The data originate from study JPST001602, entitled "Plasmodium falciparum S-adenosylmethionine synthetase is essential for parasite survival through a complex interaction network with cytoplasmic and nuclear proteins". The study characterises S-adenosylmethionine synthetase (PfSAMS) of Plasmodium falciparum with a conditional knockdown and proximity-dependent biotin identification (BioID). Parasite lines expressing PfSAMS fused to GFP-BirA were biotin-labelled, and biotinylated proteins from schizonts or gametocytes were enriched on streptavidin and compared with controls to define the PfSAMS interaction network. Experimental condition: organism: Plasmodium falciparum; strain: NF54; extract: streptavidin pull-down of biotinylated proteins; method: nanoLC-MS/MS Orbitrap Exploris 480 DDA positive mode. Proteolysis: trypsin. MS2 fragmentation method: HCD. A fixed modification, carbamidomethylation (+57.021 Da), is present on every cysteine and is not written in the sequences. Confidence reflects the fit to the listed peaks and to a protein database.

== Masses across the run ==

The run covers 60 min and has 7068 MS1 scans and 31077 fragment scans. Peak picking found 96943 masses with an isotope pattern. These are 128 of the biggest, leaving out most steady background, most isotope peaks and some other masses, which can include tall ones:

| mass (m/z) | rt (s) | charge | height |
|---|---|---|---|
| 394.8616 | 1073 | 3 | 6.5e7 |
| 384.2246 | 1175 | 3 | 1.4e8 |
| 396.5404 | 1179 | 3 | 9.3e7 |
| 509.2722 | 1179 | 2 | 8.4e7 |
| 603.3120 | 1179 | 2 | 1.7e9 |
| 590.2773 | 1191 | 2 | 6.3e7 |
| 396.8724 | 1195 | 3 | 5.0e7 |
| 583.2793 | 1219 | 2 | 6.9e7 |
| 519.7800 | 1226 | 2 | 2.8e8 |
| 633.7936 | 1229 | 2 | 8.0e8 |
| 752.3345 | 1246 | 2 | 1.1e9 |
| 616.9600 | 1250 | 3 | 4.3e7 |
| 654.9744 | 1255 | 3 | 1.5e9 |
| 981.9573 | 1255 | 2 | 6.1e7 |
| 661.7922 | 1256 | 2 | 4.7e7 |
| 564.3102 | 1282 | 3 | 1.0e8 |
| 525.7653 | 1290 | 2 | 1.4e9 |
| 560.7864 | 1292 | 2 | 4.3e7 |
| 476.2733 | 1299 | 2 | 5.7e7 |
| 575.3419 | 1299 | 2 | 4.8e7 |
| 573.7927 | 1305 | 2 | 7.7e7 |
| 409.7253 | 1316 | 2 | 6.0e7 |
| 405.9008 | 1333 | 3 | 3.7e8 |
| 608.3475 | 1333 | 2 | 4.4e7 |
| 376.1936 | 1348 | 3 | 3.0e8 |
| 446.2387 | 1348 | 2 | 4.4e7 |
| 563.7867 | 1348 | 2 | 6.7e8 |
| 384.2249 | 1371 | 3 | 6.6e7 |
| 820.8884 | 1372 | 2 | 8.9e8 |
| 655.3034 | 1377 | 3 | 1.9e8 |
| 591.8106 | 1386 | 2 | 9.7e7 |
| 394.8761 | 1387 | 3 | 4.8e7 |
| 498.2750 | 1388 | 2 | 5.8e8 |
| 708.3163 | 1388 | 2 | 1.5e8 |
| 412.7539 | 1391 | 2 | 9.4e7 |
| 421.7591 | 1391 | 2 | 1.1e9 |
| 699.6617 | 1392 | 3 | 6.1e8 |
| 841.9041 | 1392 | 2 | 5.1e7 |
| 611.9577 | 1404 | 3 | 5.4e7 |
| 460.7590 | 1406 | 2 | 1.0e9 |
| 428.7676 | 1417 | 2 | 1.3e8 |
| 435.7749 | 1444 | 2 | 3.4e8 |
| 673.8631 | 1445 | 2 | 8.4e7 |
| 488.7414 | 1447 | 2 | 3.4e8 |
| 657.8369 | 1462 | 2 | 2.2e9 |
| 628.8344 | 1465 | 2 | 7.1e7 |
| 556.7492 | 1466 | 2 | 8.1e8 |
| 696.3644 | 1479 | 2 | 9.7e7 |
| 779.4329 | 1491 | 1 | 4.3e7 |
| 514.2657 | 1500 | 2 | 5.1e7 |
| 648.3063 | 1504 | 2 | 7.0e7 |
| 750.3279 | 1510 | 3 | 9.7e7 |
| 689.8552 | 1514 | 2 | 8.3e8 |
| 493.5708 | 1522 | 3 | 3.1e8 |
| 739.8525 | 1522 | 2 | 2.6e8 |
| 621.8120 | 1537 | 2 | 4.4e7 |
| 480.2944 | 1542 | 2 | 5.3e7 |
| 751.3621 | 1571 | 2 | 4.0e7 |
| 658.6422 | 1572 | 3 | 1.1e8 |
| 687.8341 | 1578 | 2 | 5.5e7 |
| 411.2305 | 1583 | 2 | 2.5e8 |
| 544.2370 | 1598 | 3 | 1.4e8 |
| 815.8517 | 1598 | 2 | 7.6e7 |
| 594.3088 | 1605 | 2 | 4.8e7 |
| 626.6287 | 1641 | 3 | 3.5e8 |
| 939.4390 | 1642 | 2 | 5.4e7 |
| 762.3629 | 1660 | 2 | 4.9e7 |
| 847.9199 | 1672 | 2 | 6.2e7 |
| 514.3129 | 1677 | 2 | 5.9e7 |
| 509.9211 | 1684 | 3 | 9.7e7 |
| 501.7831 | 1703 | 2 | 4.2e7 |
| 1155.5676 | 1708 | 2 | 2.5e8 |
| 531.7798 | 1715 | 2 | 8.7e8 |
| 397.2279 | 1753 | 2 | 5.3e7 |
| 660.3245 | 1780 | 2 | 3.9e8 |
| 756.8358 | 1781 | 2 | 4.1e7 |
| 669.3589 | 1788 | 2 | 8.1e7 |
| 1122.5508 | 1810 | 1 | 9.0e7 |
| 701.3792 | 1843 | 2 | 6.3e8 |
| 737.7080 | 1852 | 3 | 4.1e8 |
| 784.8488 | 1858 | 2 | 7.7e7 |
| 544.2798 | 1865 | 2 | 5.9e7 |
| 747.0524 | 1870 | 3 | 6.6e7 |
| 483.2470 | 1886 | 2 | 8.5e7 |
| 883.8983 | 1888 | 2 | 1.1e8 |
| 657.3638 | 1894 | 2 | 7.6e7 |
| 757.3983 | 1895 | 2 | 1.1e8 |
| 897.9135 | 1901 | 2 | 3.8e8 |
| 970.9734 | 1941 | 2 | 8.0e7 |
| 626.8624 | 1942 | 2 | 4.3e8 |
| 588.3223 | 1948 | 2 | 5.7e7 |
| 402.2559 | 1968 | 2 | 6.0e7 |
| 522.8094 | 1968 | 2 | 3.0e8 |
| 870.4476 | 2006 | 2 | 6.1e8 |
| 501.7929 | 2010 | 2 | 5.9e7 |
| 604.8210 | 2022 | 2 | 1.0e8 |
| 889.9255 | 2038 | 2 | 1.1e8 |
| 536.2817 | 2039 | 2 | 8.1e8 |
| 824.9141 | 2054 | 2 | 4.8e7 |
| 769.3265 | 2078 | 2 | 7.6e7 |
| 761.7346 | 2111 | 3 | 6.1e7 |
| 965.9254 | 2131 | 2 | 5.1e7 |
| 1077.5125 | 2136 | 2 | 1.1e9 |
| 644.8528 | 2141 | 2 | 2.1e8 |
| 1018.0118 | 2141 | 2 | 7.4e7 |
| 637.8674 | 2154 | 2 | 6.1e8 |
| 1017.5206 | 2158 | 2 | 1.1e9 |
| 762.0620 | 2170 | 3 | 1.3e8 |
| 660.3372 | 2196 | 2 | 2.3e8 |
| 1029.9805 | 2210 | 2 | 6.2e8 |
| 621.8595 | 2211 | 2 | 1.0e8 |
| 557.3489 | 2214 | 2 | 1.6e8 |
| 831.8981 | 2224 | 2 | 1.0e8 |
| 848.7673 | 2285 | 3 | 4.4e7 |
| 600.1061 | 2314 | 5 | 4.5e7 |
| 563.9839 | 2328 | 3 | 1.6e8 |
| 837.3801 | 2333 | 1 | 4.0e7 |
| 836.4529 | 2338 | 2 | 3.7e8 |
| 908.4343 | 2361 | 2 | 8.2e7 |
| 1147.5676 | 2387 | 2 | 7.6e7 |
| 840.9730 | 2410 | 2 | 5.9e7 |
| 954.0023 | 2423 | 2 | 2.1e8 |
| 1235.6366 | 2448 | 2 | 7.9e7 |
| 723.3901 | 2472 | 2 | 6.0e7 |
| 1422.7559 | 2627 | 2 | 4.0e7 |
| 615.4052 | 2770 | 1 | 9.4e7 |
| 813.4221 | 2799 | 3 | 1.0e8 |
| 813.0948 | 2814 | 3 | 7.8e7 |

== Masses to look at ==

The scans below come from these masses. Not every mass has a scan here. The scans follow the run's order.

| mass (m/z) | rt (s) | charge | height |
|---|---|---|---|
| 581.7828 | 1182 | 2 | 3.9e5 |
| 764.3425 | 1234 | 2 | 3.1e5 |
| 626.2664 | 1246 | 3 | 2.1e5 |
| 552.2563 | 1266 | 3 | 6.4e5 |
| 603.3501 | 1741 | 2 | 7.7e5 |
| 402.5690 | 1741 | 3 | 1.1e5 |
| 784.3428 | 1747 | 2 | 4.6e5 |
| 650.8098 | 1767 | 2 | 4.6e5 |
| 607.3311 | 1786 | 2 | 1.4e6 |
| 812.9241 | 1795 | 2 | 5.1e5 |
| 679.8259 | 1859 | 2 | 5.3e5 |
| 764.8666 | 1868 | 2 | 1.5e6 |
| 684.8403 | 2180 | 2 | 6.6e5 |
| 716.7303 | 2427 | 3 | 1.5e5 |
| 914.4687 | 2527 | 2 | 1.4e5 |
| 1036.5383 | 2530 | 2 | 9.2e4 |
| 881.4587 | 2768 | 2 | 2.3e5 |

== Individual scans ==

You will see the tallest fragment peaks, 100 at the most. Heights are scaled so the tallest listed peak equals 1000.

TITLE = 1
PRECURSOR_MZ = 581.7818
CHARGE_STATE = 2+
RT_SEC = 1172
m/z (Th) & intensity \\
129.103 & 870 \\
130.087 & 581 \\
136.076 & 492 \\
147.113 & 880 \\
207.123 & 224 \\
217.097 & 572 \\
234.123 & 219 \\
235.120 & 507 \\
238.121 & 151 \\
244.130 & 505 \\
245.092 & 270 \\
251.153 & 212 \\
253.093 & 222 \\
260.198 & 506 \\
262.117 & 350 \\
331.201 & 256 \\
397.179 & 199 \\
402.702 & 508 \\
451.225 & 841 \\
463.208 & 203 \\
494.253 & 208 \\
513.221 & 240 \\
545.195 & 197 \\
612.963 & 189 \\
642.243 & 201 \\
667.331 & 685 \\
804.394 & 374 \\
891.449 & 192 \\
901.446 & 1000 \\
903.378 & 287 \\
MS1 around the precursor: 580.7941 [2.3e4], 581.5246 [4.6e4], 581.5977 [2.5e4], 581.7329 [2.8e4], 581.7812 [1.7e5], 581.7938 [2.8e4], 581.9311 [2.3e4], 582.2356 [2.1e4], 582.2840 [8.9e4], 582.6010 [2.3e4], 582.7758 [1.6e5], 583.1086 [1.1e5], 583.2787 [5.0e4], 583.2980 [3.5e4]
Fragment ions:
147.113: y(1) +K
260.198: y(2) +I
667.331: y(5) +YDE
804.394: y(6) +H
402.702: y(6)^2
901.446: y(7) +P
451.225: y(7)^2
262.117: b(2) +FN
903.378: b(7)
129.103: y(1)-H2O
130.087: y(1)-NH3
245.092: b(2)-NH3
234.123: a(2)
207.123: internal PH-CO
235.120: internal PH
136.076: imm Y
Matches: {"FNPHYDEIK": 0.99}

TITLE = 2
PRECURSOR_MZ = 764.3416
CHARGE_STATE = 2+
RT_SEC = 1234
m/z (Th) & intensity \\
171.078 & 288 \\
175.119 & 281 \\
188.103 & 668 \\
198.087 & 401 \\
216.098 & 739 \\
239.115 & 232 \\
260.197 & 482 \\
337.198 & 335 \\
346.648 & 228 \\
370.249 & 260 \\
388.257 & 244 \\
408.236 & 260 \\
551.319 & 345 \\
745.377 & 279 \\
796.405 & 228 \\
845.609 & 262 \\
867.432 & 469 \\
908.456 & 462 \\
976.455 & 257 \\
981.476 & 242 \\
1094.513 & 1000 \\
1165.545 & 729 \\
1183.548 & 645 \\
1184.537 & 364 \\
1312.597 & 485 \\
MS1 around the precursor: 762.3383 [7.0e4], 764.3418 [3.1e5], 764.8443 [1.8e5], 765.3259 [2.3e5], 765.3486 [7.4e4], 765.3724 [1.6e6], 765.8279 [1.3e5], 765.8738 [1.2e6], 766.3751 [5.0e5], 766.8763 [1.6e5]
Fragment ions:
260.197: y(2) +IK
388.257: y(3) +Q
551.319: y(4) +Y
796.405: y(6) +NM
867.432: y(7) +A
981.476: y(8) +N
1183.548: y(10) +DS
1312.597: y(11) +E
216.098: b(2) +NT
1165.545: y(10)-H2O
198.087: b(2)-H2O
188.103: a(2)
Matches: {"NTEDSNANMYQIK": 0.99}

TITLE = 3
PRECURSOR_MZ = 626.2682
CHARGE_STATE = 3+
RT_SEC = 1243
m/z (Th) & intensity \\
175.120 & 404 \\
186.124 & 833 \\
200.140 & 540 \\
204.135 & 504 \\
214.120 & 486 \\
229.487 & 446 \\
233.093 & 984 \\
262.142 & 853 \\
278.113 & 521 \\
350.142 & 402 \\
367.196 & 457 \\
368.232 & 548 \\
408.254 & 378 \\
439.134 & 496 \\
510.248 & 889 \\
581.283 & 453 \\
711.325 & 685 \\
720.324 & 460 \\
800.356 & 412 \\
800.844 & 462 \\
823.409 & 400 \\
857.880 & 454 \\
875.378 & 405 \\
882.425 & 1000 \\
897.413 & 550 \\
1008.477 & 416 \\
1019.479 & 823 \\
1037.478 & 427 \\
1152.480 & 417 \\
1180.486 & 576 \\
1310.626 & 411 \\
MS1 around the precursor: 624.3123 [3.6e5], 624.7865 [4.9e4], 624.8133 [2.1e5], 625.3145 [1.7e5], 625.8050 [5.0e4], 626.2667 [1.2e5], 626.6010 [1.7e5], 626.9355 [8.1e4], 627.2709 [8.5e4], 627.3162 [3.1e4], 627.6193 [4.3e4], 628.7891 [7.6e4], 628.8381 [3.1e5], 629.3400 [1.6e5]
Fragment ions:
262.142: y(2) +DK
882.425: y(8)
1019.479: y(9) +H
510.248: y(9)^2
581.283: y(11)^2 +AA
720.324: y(13)^2 +DY
800.356: y(14)^2 +C
278.113: b(2) +YN
711.325: y(13)-H2O^2
439.134: internal CDY
Matches: {"YNCDYAAHGTDLAYDK": 0.90}

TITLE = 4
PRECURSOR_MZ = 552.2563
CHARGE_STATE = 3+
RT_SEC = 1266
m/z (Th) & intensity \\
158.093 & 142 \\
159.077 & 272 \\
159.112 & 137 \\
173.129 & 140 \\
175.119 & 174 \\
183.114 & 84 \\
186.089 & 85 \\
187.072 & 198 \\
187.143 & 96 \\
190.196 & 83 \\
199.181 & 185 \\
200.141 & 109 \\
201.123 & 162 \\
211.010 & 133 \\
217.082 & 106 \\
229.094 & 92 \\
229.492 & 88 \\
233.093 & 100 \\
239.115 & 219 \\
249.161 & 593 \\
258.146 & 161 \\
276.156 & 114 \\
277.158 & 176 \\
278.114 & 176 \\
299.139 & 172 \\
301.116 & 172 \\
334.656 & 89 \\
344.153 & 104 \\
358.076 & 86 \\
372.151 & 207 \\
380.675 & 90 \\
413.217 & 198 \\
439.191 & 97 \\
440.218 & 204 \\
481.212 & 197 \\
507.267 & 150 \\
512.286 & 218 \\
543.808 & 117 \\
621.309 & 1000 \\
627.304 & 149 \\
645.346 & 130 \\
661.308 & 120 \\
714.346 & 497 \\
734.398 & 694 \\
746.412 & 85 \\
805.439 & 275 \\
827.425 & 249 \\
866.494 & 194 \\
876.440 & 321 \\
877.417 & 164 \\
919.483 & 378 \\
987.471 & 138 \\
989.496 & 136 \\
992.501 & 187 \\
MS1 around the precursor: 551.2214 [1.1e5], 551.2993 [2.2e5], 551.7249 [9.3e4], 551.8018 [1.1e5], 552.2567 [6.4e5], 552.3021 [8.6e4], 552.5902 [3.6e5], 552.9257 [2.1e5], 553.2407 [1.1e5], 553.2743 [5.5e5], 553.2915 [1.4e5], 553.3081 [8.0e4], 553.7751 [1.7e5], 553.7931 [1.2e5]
Fragment ions:
276.156: y(2) +EK
413.217: y(3) +H
512.286: y(4) +V
627.304: y(5) +D
714.346: y(6) +S
827.425: y(7) +L
987.471: y(8) +C
277.158: b(2) +IY
440.218: b(3) +Y
258.146: y(2)-H2O
249.161: a(2)
Matches: {"IYYNNCLSDVHEK": 0.99}

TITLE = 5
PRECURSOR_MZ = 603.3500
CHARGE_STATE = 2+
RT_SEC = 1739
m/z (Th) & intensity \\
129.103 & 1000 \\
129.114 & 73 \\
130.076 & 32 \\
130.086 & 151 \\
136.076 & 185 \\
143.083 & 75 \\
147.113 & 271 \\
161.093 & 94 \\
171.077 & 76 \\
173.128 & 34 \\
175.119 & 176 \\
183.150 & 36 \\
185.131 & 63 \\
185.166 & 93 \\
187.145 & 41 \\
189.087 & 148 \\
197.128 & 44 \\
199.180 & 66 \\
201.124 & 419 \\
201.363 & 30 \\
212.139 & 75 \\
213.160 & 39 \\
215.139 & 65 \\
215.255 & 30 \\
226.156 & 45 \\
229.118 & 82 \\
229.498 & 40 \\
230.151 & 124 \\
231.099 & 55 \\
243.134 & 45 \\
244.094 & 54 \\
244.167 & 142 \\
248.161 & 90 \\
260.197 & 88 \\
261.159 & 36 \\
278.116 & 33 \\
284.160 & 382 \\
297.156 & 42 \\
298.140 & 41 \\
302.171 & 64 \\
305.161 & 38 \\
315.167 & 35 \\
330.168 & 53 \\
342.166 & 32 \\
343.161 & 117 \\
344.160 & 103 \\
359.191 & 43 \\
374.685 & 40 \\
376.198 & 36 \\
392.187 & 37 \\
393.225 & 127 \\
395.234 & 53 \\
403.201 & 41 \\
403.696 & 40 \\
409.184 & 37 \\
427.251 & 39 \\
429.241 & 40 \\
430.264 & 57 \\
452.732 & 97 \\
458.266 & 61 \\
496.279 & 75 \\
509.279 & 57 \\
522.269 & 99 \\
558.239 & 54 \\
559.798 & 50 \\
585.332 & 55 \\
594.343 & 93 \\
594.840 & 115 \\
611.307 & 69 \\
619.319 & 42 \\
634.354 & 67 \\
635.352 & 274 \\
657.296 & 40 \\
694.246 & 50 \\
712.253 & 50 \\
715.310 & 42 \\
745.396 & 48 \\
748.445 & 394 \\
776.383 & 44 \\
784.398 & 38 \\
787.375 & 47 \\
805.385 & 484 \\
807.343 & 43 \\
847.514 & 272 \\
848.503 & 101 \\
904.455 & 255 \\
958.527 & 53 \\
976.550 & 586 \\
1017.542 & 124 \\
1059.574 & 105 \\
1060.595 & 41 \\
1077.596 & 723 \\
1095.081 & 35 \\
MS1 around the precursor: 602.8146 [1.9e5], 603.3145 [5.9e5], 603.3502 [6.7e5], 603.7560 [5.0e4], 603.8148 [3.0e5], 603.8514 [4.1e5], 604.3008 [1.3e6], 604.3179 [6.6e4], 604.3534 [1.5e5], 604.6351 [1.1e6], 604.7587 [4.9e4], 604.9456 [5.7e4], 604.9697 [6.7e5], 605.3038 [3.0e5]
Fragment ions:
175.119: y(1) +R
393.225: y(3) +AF
522.269: y(4) +E
635.352: y(5) +L
748.445: y(6) +I
847.514: y(7) +V
976.550: y(8) +E
1077.596: y(9) +T
230.151: b(2) +KT
359.191: b(3) +E
458.266: b(4) +V
305.161: y(2)-NH3
376.198: y(3)-NH3
958.527: y(8)-H2O
1059.574: y(9)-H2O
212.139: b(2)-H2O
342.166: b(3)-NH3
430.264: a(4)
594.343: prec-H2O^2
594.840: prec-NH3^2
330.168: internal TEV
129.114: imm R
Matches: {"KTEVILEAFR": 0.99}
Apparently also in the isolation window: STLVGHDTFTK [z=2] - y(1) 147.113, b(2) 189.087, y(2) 248.161, b(3) 302.171, y(4) 496.279, y(5) 611.307, y(7) 805.385, y(8) 904.455, y(9) 1017.542

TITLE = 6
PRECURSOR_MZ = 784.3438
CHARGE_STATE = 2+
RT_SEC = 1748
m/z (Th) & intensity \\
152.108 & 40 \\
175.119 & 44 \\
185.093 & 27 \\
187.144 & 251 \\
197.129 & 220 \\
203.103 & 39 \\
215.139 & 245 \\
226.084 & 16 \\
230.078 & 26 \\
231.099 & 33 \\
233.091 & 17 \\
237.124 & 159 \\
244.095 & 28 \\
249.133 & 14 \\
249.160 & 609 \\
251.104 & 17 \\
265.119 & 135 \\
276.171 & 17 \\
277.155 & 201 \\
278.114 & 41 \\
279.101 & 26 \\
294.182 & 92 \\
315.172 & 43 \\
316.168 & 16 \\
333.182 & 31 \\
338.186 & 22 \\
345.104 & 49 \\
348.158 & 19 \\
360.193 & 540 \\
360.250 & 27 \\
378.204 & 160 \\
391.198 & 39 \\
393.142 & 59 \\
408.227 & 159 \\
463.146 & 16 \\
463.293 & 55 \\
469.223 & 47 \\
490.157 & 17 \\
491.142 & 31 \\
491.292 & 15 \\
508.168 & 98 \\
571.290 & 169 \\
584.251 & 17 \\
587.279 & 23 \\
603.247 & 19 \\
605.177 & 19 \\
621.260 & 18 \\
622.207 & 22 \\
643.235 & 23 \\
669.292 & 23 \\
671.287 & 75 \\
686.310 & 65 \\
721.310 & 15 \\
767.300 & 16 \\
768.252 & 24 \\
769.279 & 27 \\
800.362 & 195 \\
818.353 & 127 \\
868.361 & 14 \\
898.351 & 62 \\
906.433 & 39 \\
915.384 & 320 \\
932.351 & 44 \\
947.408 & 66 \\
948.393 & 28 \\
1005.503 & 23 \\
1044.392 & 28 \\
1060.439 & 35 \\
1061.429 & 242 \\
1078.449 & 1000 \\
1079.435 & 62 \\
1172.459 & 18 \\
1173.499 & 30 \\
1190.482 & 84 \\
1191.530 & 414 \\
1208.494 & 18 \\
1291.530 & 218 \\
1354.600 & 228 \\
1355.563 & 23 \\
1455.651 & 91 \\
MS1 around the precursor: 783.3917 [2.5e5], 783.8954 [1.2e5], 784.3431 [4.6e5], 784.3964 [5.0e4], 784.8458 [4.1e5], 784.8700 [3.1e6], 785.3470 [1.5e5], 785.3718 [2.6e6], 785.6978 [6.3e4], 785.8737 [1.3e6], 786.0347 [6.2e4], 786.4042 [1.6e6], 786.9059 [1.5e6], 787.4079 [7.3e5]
Fragment ions:
175.119: y(1) +R
338.186: y(2) +Y
469.223: y(3) +M
584.251: y(4) +D
671.287: y(5) +S
818.353: y(6) +F
1061.429: y(8) +NE
1190.482: y(9) +E
1291.530: y(10) +T
277.155: b(2) +YL
378.204: b(3) +T
360.193: b(3)-H2O
249.160: a(2)
Matches: {"YLTENEFSDMYR": 0.99}
Apparently also in the isolation window: ITYIYDNDYNFK [z=2] - b(2) 215.139, y(2) 294.182, y(3) 408.227, y(4) 571.290, y(6) 800.362, y(7) 915.384, y(8) 1078.449, y(9) 1191.530, y(10) 1354.600, y(11) 1455.651

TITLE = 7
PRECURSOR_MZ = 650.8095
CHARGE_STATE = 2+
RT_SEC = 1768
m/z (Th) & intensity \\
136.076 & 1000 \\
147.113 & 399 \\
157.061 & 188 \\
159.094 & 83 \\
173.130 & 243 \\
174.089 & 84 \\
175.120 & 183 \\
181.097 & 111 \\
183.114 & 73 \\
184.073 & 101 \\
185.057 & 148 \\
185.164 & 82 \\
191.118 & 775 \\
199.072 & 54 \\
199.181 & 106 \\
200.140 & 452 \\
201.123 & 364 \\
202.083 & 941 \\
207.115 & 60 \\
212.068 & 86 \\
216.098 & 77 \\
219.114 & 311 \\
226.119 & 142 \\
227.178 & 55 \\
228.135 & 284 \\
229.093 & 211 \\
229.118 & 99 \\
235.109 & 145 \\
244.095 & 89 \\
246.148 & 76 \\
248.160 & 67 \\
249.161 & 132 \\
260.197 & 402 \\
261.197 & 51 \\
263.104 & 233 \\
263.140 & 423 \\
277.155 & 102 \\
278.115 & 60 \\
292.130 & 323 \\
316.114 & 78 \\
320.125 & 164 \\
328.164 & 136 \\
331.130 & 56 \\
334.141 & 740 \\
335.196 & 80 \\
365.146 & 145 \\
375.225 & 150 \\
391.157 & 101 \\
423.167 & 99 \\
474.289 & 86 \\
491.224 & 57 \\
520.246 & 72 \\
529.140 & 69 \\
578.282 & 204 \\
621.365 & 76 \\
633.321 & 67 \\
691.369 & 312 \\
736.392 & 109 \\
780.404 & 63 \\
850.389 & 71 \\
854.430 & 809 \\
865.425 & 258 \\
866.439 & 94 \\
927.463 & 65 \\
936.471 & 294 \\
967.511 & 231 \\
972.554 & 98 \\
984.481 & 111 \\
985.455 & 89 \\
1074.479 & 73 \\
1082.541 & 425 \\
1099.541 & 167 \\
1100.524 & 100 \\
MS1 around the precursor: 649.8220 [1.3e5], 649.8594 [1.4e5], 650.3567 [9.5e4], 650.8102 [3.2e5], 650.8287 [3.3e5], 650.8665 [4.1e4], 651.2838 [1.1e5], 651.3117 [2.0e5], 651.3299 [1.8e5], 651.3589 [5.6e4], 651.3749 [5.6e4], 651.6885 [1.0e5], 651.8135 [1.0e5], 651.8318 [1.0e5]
Fragment ions:
147.113: y(1) +K
260.197: y(2) +I
375.225: y(3) +D
474.289: y(4) +V
621.365: y(5) +F
736.392: y(6) +D
865.425: y(7) +E
936.471: y(8) +A
1099.541: y(9) +Y
202.083: b(2) +SN
365.146: b(3) +Y
184.073: b(2)-H2O
185.057: b(2)-NH3
174.089: a(2)
316.114: internal AED
136.076: imm Y
Matches: {"SNYAEDFVDIK": 0.99}
Apparently also in the isolation window: AFDIYLNESTK [z=2] - b(2) 219.114, y(2) 248.160, b(3) 334.141, y(3) 335.196, y(5) 578.282, y(6) 691.369, y(7) 854.430, y(8) 967.511, y(9) 1082.541

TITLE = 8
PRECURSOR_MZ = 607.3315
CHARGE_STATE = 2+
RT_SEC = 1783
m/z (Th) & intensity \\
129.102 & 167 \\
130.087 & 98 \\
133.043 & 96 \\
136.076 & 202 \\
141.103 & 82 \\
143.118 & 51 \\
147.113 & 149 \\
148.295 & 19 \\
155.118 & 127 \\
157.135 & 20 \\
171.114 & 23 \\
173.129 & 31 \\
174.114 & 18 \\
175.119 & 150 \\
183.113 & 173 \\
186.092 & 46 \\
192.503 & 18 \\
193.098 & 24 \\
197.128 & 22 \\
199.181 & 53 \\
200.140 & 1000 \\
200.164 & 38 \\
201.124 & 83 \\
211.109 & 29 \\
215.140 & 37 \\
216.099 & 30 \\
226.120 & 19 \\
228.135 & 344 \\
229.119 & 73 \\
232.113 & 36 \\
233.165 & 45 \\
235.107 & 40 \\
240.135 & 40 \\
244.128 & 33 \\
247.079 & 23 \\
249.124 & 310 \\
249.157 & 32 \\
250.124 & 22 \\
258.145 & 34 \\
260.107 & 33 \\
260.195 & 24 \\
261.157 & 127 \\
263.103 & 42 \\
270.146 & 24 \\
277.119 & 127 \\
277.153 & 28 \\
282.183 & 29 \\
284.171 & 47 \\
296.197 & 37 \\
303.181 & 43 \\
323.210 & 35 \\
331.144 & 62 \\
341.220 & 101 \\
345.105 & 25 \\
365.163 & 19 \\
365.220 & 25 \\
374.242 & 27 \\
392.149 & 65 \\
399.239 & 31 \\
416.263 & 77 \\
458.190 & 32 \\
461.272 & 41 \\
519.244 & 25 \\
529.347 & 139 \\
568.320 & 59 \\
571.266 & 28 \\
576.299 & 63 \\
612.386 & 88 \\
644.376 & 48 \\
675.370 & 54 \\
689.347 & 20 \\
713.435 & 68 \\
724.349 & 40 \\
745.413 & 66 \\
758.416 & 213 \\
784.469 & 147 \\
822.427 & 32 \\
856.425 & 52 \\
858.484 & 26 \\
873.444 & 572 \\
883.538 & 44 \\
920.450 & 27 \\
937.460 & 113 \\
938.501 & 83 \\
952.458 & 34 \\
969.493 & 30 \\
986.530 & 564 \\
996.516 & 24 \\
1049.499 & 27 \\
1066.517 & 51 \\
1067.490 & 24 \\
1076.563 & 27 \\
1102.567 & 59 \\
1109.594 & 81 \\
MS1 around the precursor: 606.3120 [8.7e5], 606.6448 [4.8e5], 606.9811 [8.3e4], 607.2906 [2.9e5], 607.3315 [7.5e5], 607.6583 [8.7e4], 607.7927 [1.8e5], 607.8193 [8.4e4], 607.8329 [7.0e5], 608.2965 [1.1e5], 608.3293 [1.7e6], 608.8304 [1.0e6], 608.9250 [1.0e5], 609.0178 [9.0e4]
Fragment ions:
175.119: y(1) +R
303.181: y(2) +Q
416.263: y(3) +L
529.347: y(4) +I
644.376: y(5) +D
758.416: y(6) +N
873.444: y(7) +D
986.530: y(8) +I
228.135: b(2) +NL
341.220: b(3) +I
399.239: y(3)-NH3
856.425: y(7)-NH3
211.109: b(2)-NH3
323.210: b(3)-H2O
200.140: a(2)
201.124: internal ID-CO
229.119: internal ID
345.105: internal DND
458.190: internal IDND
Matches: {"NLIDNDILQR": 0.99}

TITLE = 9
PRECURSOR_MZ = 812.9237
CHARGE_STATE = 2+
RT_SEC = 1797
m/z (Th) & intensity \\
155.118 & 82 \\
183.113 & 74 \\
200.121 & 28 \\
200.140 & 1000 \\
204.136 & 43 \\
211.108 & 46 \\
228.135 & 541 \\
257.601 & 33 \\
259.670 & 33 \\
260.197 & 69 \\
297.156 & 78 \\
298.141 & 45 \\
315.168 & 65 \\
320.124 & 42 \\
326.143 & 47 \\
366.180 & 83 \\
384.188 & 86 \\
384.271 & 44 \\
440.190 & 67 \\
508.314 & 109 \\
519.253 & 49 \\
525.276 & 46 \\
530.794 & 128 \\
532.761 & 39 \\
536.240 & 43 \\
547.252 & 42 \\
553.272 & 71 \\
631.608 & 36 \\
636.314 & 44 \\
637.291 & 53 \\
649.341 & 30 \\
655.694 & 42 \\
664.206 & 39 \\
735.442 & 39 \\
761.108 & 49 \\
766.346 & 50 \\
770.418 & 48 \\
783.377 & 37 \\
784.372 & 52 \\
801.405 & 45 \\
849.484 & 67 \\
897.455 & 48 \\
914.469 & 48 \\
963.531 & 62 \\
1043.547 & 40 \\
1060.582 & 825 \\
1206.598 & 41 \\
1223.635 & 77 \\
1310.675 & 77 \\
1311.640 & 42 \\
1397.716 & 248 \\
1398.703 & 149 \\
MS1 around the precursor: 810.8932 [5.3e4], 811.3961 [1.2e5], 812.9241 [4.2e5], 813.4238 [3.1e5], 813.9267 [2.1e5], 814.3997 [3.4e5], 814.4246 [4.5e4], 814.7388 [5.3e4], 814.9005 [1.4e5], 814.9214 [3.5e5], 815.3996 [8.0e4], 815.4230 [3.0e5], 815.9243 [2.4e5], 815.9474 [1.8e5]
Fragment ions:
260.197: y(2) +IK
508.314: y(4) +TF
735.442: y(6) +NI
849.484: y(7) +N
963.531: y(8) +N
1060.582: y(9) +P
530.794: y(9)^2
1223.635: y(10) +Y
1310.675: y(11) +S
1397.716: y(12) +S
228.135: b(2) +NI
315.168: b(3) +S
1043.547: y(9)-NH3
211.108: b(2)-NH3
297.156: b(3)-H2O
298.141: b(3)-NH3
384.188: b(4)-H2O
547.252: b(5)-H2O
200.140: a(2)
440.190: internal PNNN
553.272: internal PNNNI
Matches: {"NISSYPNNNITFIK": 0.99}

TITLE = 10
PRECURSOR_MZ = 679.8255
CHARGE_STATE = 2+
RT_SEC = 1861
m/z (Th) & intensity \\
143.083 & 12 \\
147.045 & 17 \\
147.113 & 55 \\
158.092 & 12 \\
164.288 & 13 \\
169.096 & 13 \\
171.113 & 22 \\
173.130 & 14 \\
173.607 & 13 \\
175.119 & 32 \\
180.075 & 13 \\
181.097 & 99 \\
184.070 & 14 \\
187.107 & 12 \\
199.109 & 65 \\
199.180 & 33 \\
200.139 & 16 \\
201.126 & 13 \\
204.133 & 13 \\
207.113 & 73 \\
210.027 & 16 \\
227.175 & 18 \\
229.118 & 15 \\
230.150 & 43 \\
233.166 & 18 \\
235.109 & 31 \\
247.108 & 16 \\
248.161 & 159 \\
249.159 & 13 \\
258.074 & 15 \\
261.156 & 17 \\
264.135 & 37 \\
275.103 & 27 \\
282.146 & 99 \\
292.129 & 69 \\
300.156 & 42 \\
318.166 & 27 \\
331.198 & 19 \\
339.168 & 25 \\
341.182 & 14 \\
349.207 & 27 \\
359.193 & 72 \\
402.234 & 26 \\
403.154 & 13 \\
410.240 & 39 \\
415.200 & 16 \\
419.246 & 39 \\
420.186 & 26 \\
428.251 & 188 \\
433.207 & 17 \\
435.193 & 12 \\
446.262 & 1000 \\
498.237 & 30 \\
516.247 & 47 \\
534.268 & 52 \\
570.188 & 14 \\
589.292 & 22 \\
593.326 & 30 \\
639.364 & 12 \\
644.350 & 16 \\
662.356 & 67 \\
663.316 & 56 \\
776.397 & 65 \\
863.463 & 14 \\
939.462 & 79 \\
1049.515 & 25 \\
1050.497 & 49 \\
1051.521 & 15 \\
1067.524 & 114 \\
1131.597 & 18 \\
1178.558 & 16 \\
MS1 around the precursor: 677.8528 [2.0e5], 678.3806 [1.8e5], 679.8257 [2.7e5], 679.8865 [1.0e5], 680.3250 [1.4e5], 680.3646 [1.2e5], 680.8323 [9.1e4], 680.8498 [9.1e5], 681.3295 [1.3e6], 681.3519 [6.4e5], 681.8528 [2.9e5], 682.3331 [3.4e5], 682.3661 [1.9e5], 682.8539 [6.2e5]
Fragment ions:
175.119: y(1) +R
419.246: y(3) +ML
534.268: y(4) +D
663.316: y(5) +E
776.397: y(6) +I
939.462: y(7) +Y
1067.524: y(8) +Q
292.129: b(2) +YQ
420.186: b(3) +Q
158.092: y(1)-NH3
1049.515: y(8)-H2O
1050.497: y(8)-NH3
1178.558: y(9)-NH3
589.292: y(9)-H2O^2
275.103: b(2)-NH3
403.154: b(3)-NH3
264.135: a(2)
Matches: {"YQQYIEDMLR": 0.99}

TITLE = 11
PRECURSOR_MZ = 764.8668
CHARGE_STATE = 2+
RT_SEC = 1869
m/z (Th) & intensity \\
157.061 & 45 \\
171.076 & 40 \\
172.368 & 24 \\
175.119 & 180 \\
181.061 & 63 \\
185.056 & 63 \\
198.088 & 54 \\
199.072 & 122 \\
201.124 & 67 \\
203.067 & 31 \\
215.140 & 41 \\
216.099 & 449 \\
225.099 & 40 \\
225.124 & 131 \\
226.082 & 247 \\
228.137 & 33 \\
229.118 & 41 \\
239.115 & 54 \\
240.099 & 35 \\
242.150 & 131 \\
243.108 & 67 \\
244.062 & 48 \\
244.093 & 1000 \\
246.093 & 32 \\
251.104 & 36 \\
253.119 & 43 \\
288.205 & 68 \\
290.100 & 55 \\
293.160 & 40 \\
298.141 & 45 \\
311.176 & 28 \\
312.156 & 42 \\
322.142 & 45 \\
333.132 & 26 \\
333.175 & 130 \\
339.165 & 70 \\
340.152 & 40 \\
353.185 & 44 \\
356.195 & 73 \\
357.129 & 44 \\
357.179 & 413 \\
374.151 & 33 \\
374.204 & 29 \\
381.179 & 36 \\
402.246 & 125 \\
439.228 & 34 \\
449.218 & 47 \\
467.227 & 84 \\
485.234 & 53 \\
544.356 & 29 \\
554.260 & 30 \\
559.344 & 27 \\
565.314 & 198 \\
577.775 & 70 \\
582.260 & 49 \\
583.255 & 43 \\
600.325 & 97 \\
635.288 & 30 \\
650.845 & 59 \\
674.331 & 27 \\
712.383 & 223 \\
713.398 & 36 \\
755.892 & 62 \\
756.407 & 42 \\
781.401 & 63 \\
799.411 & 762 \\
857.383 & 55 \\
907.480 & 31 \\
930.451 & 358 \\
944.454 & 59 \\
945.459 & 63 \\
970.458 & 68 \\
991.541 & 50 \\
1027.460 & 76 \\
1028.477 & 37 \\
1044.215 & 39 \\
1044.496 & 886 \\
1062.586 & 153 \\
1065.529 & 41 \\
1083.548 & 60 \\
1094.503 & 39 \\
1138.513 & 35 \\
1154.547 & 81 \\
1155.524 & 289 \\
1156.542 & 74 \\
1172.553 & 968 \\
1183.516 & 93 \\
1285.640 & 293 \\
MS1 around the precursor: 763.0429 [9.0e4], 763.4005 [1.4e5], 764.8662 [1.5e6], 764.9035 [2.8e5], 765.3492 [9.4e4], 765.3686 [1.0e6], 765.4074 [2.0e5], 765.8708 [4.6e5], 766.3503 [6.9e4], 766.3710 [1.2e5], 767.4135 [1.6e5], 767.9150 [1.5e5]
Fragment ions:
175.119: y(1) +R
288.205: y(2) +L
402.246: y(3) +N
565.314: y(4) +Y
712.383: y(5) +F
799.411: y(6) +S
930.451: y(7) +M
1044.496: y(8) +N
1172.553: y(9) +Q
1285.640: y(10) +I
244.093: b(2) +NE
357.179: b(3) +I
485.234: b(4) +Q
781.401: y(6)-H2O
1027.460: y(8)-NH3
1154.547: y(9)-H2O
1155.524: y(9)-NH3
577.775: y(9)-H2O^2
226.082: b(2)-H2O
339.165: b(3)-H2O
340.152: b(3)-NH3
467.227: b(4)-H2O
582.260: b(5)-NH3
216.099: a(2)
228.137: internal NL
242.150: internal IQ
243.108: internal QN
246.093: internal NM
356.195: internal IQN
374.151: internal QNM
Matches: {"NEIQNMSFYNLR": 0.99}

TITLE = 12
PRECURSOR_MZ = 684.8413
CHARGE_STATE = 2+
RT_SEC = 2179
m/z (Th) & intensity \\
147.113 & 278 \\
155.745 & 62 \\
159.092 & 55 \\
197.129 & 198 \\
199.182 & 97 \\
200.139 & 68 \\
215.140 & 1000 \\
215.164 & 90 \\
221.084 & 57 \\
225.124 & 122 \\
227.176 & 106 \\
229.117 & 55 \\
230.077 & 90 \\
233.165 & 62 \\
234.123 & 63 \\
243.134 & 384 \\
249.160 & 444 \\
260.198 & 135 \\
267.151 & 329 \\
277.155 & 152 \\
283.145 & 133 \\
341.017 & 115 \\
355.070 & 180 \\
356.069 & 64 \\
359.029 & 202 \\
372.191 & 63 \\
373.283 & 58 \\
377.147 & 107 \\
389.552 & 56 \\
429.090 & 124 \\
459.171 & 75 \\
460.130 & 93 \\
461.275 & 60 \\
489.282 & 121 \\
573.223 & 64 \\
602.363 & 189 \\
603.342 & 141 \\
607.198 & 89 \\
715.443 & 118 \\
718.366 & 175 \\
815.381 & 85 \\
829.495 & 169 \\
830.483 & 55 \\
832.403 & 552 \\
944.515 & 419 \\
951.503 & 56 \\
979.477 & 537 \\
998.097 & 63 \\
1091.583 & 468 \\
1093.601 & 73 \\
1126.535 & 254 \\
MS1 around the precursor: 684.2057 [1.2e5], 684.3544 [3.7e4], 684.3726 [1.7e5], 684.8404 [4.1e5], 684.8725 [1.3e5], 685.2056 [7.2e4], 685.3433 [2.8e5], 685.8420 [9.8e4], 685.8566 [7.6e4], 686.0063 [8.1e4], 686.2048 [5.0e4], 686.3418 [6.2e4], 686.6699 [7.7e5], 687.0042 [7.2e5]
Fragment ions:
147.113: y(1) +K
260.198: y(2) +I
373.283: y(3) +L
603.342: y(5) +DD
718.366: y(6) +D
832.403: y(7) +N
979.477: y(8) +F
1126.535: y(9) +F
243.134: b(2) +EL
815.381: y(7)-NH3
225.124: b(2)-H2O
372.191: b(3)-H2O
215.140: a(2)
199.182: internal LI-CO
227.176: internal LI
229.117: internal DL
230.077: internal ND
377.147: internal FND
459.171: internal DDDL
460.130: internal NDDD
Matches: {"ELFFNDDDLIK": 0.99}

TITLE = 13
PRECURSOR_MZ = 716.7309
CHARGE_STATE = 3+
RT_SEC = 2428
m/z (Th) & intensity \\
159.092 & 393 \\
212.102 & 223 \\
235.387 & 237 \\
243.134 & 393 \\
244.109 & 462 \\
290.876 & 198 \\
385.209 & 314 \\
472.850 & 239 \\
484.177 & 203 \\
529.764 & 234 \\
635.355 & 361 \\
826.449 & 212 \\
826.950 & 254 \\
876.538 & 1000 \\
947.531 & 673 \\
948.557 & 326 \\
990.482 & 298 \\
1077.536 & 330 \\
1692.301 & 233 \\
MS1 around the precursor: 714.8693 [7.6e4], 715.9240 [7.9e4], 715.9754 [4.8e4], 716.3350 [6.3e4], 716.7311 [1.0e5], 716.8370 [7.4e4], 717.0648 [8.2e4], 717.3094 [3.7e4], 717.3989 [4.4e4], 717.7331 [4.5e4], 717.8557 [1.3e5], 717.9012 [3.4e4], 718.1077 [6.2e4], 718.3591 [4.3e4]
Fragment ions: no assignments
Matches: unassigned

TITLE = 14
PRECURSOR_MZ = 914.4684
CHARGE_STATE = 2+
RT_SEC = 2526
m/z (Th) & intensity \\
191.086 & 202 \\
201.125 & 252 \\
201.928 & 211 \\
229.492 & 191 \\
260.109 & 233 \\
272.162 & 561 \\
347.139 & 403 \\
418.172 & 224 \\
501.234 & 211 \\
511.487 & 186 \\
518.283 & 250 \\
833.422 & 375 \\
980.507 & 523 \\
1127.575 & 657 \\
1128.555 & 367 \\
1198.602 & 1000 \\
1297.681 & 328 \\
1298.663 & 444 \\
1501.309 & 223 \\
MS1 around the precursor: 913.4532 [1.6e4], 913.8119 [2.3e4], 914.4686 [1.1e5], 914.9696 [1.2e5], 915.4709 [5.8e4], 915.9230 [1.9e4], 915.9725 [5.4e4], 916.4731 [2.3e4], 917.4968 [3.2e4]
Fragment ions:
518.283: y(4)
833.422: y(7) +SLD
980.507: y(8) +F
1127.575: y(9) +F
1198.602: y(10) +A
1297.681: y(11) +V
272.162: b(3) +LAS
201.125: internal SL
260.109: internal MQ
347.139: internal SMQ
Matches: {"LASMQVAFFSLDEEIK": 0.90}

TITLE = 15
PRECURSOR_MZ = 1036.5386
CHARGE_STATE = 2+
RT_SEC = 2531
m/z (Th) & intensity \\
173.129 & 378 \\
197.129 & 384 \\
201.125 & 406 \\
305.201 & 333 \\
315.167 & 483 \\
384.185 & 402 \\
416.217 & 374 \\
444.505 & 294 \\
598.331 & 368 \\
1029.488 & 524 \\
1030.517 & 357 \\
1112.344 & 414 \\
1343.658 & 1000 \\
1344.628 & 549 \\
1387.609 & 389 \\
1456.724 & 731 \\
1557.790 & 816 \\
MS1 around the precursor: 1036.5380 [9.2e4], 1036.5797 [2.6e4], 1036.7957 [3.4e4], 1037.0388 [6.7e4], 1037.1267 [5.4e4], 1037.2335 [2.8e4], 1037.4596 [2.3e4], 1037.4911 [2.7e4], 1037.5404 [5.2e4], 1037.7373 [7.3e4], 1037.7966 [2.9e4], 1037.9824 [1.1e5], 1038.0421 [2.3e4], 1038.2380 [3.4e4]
Fragment ions:
1029.488: y(8)
1343.658: y(11) +SNI
1456.724: y(12) +I
1557.790: y(13) +T
201.125: b(2) +SI
315.167: b(3) +N
384.185: b(4)-H2O
598.331: b(6)-H2O
173.129: a(2)
416.217: internal NSLT
Matches: {"SINSLTISNINSLFEEYK": 0.90}

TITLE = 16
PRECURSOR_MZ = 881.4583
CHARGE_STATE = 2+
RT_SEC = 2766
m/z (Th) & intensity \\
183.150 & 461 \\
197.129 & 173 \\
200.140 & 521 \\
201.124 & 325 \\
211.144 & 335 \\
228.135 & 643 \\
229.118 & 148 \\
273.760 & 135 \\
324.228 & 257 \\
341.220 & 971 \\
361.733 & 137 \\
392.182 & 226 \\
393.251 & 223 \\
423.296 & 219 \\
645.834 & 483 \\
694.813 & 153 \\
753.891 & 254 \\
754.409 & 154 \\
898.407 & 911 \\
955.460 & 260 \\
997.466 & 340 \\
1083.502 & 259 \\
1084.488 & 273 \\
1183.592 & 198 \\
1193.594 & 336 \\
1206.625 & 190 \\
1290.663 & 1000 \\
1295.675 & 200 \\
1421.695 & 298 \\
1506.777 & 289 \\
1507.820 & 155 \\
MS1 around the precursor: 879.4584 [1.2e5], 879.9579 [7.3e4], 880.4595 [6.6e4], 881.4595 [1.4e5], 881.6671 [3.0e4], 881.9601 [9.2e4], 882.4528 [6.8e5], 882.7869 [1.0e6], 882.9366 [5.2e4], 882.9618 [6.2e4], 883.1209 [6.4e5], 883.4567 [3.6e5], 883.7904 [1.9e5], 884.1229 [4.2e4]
Fragment ions:
898.407: y(7)
997.466: y(8) +V
1193.594: y(10) +PV
1290.663: y(11) +P
645.834: y(11)^2
1421.695: y(12) +M
228.135: b(2) +NL
341.220: b(3) +I
200.140: a(2)
197.129: internal PV
393.251: internal PPVV
Matches: {"NLIMPPVVPFNDMFK": 0.90}

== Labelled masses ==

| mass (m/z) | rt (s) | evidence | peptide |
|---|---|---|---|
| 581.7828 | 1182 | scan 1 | FNPHYDEIK |
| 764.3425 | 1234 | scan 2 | NTEDSNANMYQIK |
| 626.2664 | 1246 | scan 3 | YNCDYAAHGTDLAYDK |
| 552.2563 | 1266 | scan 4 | IYYNNCLSDVHEK |
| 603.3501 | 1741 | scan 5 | KTEVILEAFR |
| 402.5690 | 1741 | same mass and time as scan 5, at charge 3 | KTEVILEAFR |
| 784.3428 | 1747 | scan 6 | YLTENEFSDMYR |
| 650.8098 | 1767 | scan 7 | SNYAEDFVDIK |
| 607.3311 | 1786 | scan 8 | NLIDNDILQR |
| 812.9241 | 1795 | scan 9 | NISSYPNNNITFIK |
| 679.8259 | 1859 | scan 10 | YQQYIEDMLR |
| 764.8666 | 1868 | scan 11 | NEIQNMSFYNLR |
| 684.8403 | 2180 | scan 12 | ELFFNDDDLIK |
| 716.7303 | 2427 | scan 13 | unknown |
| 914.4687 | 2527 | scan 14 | LASMQVAFFSLDEEIK |
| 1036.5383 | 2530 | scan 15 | SINSLTISNINSLFEEYK |
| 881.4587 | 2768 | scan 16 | NLIMPPVVPFNDMFK |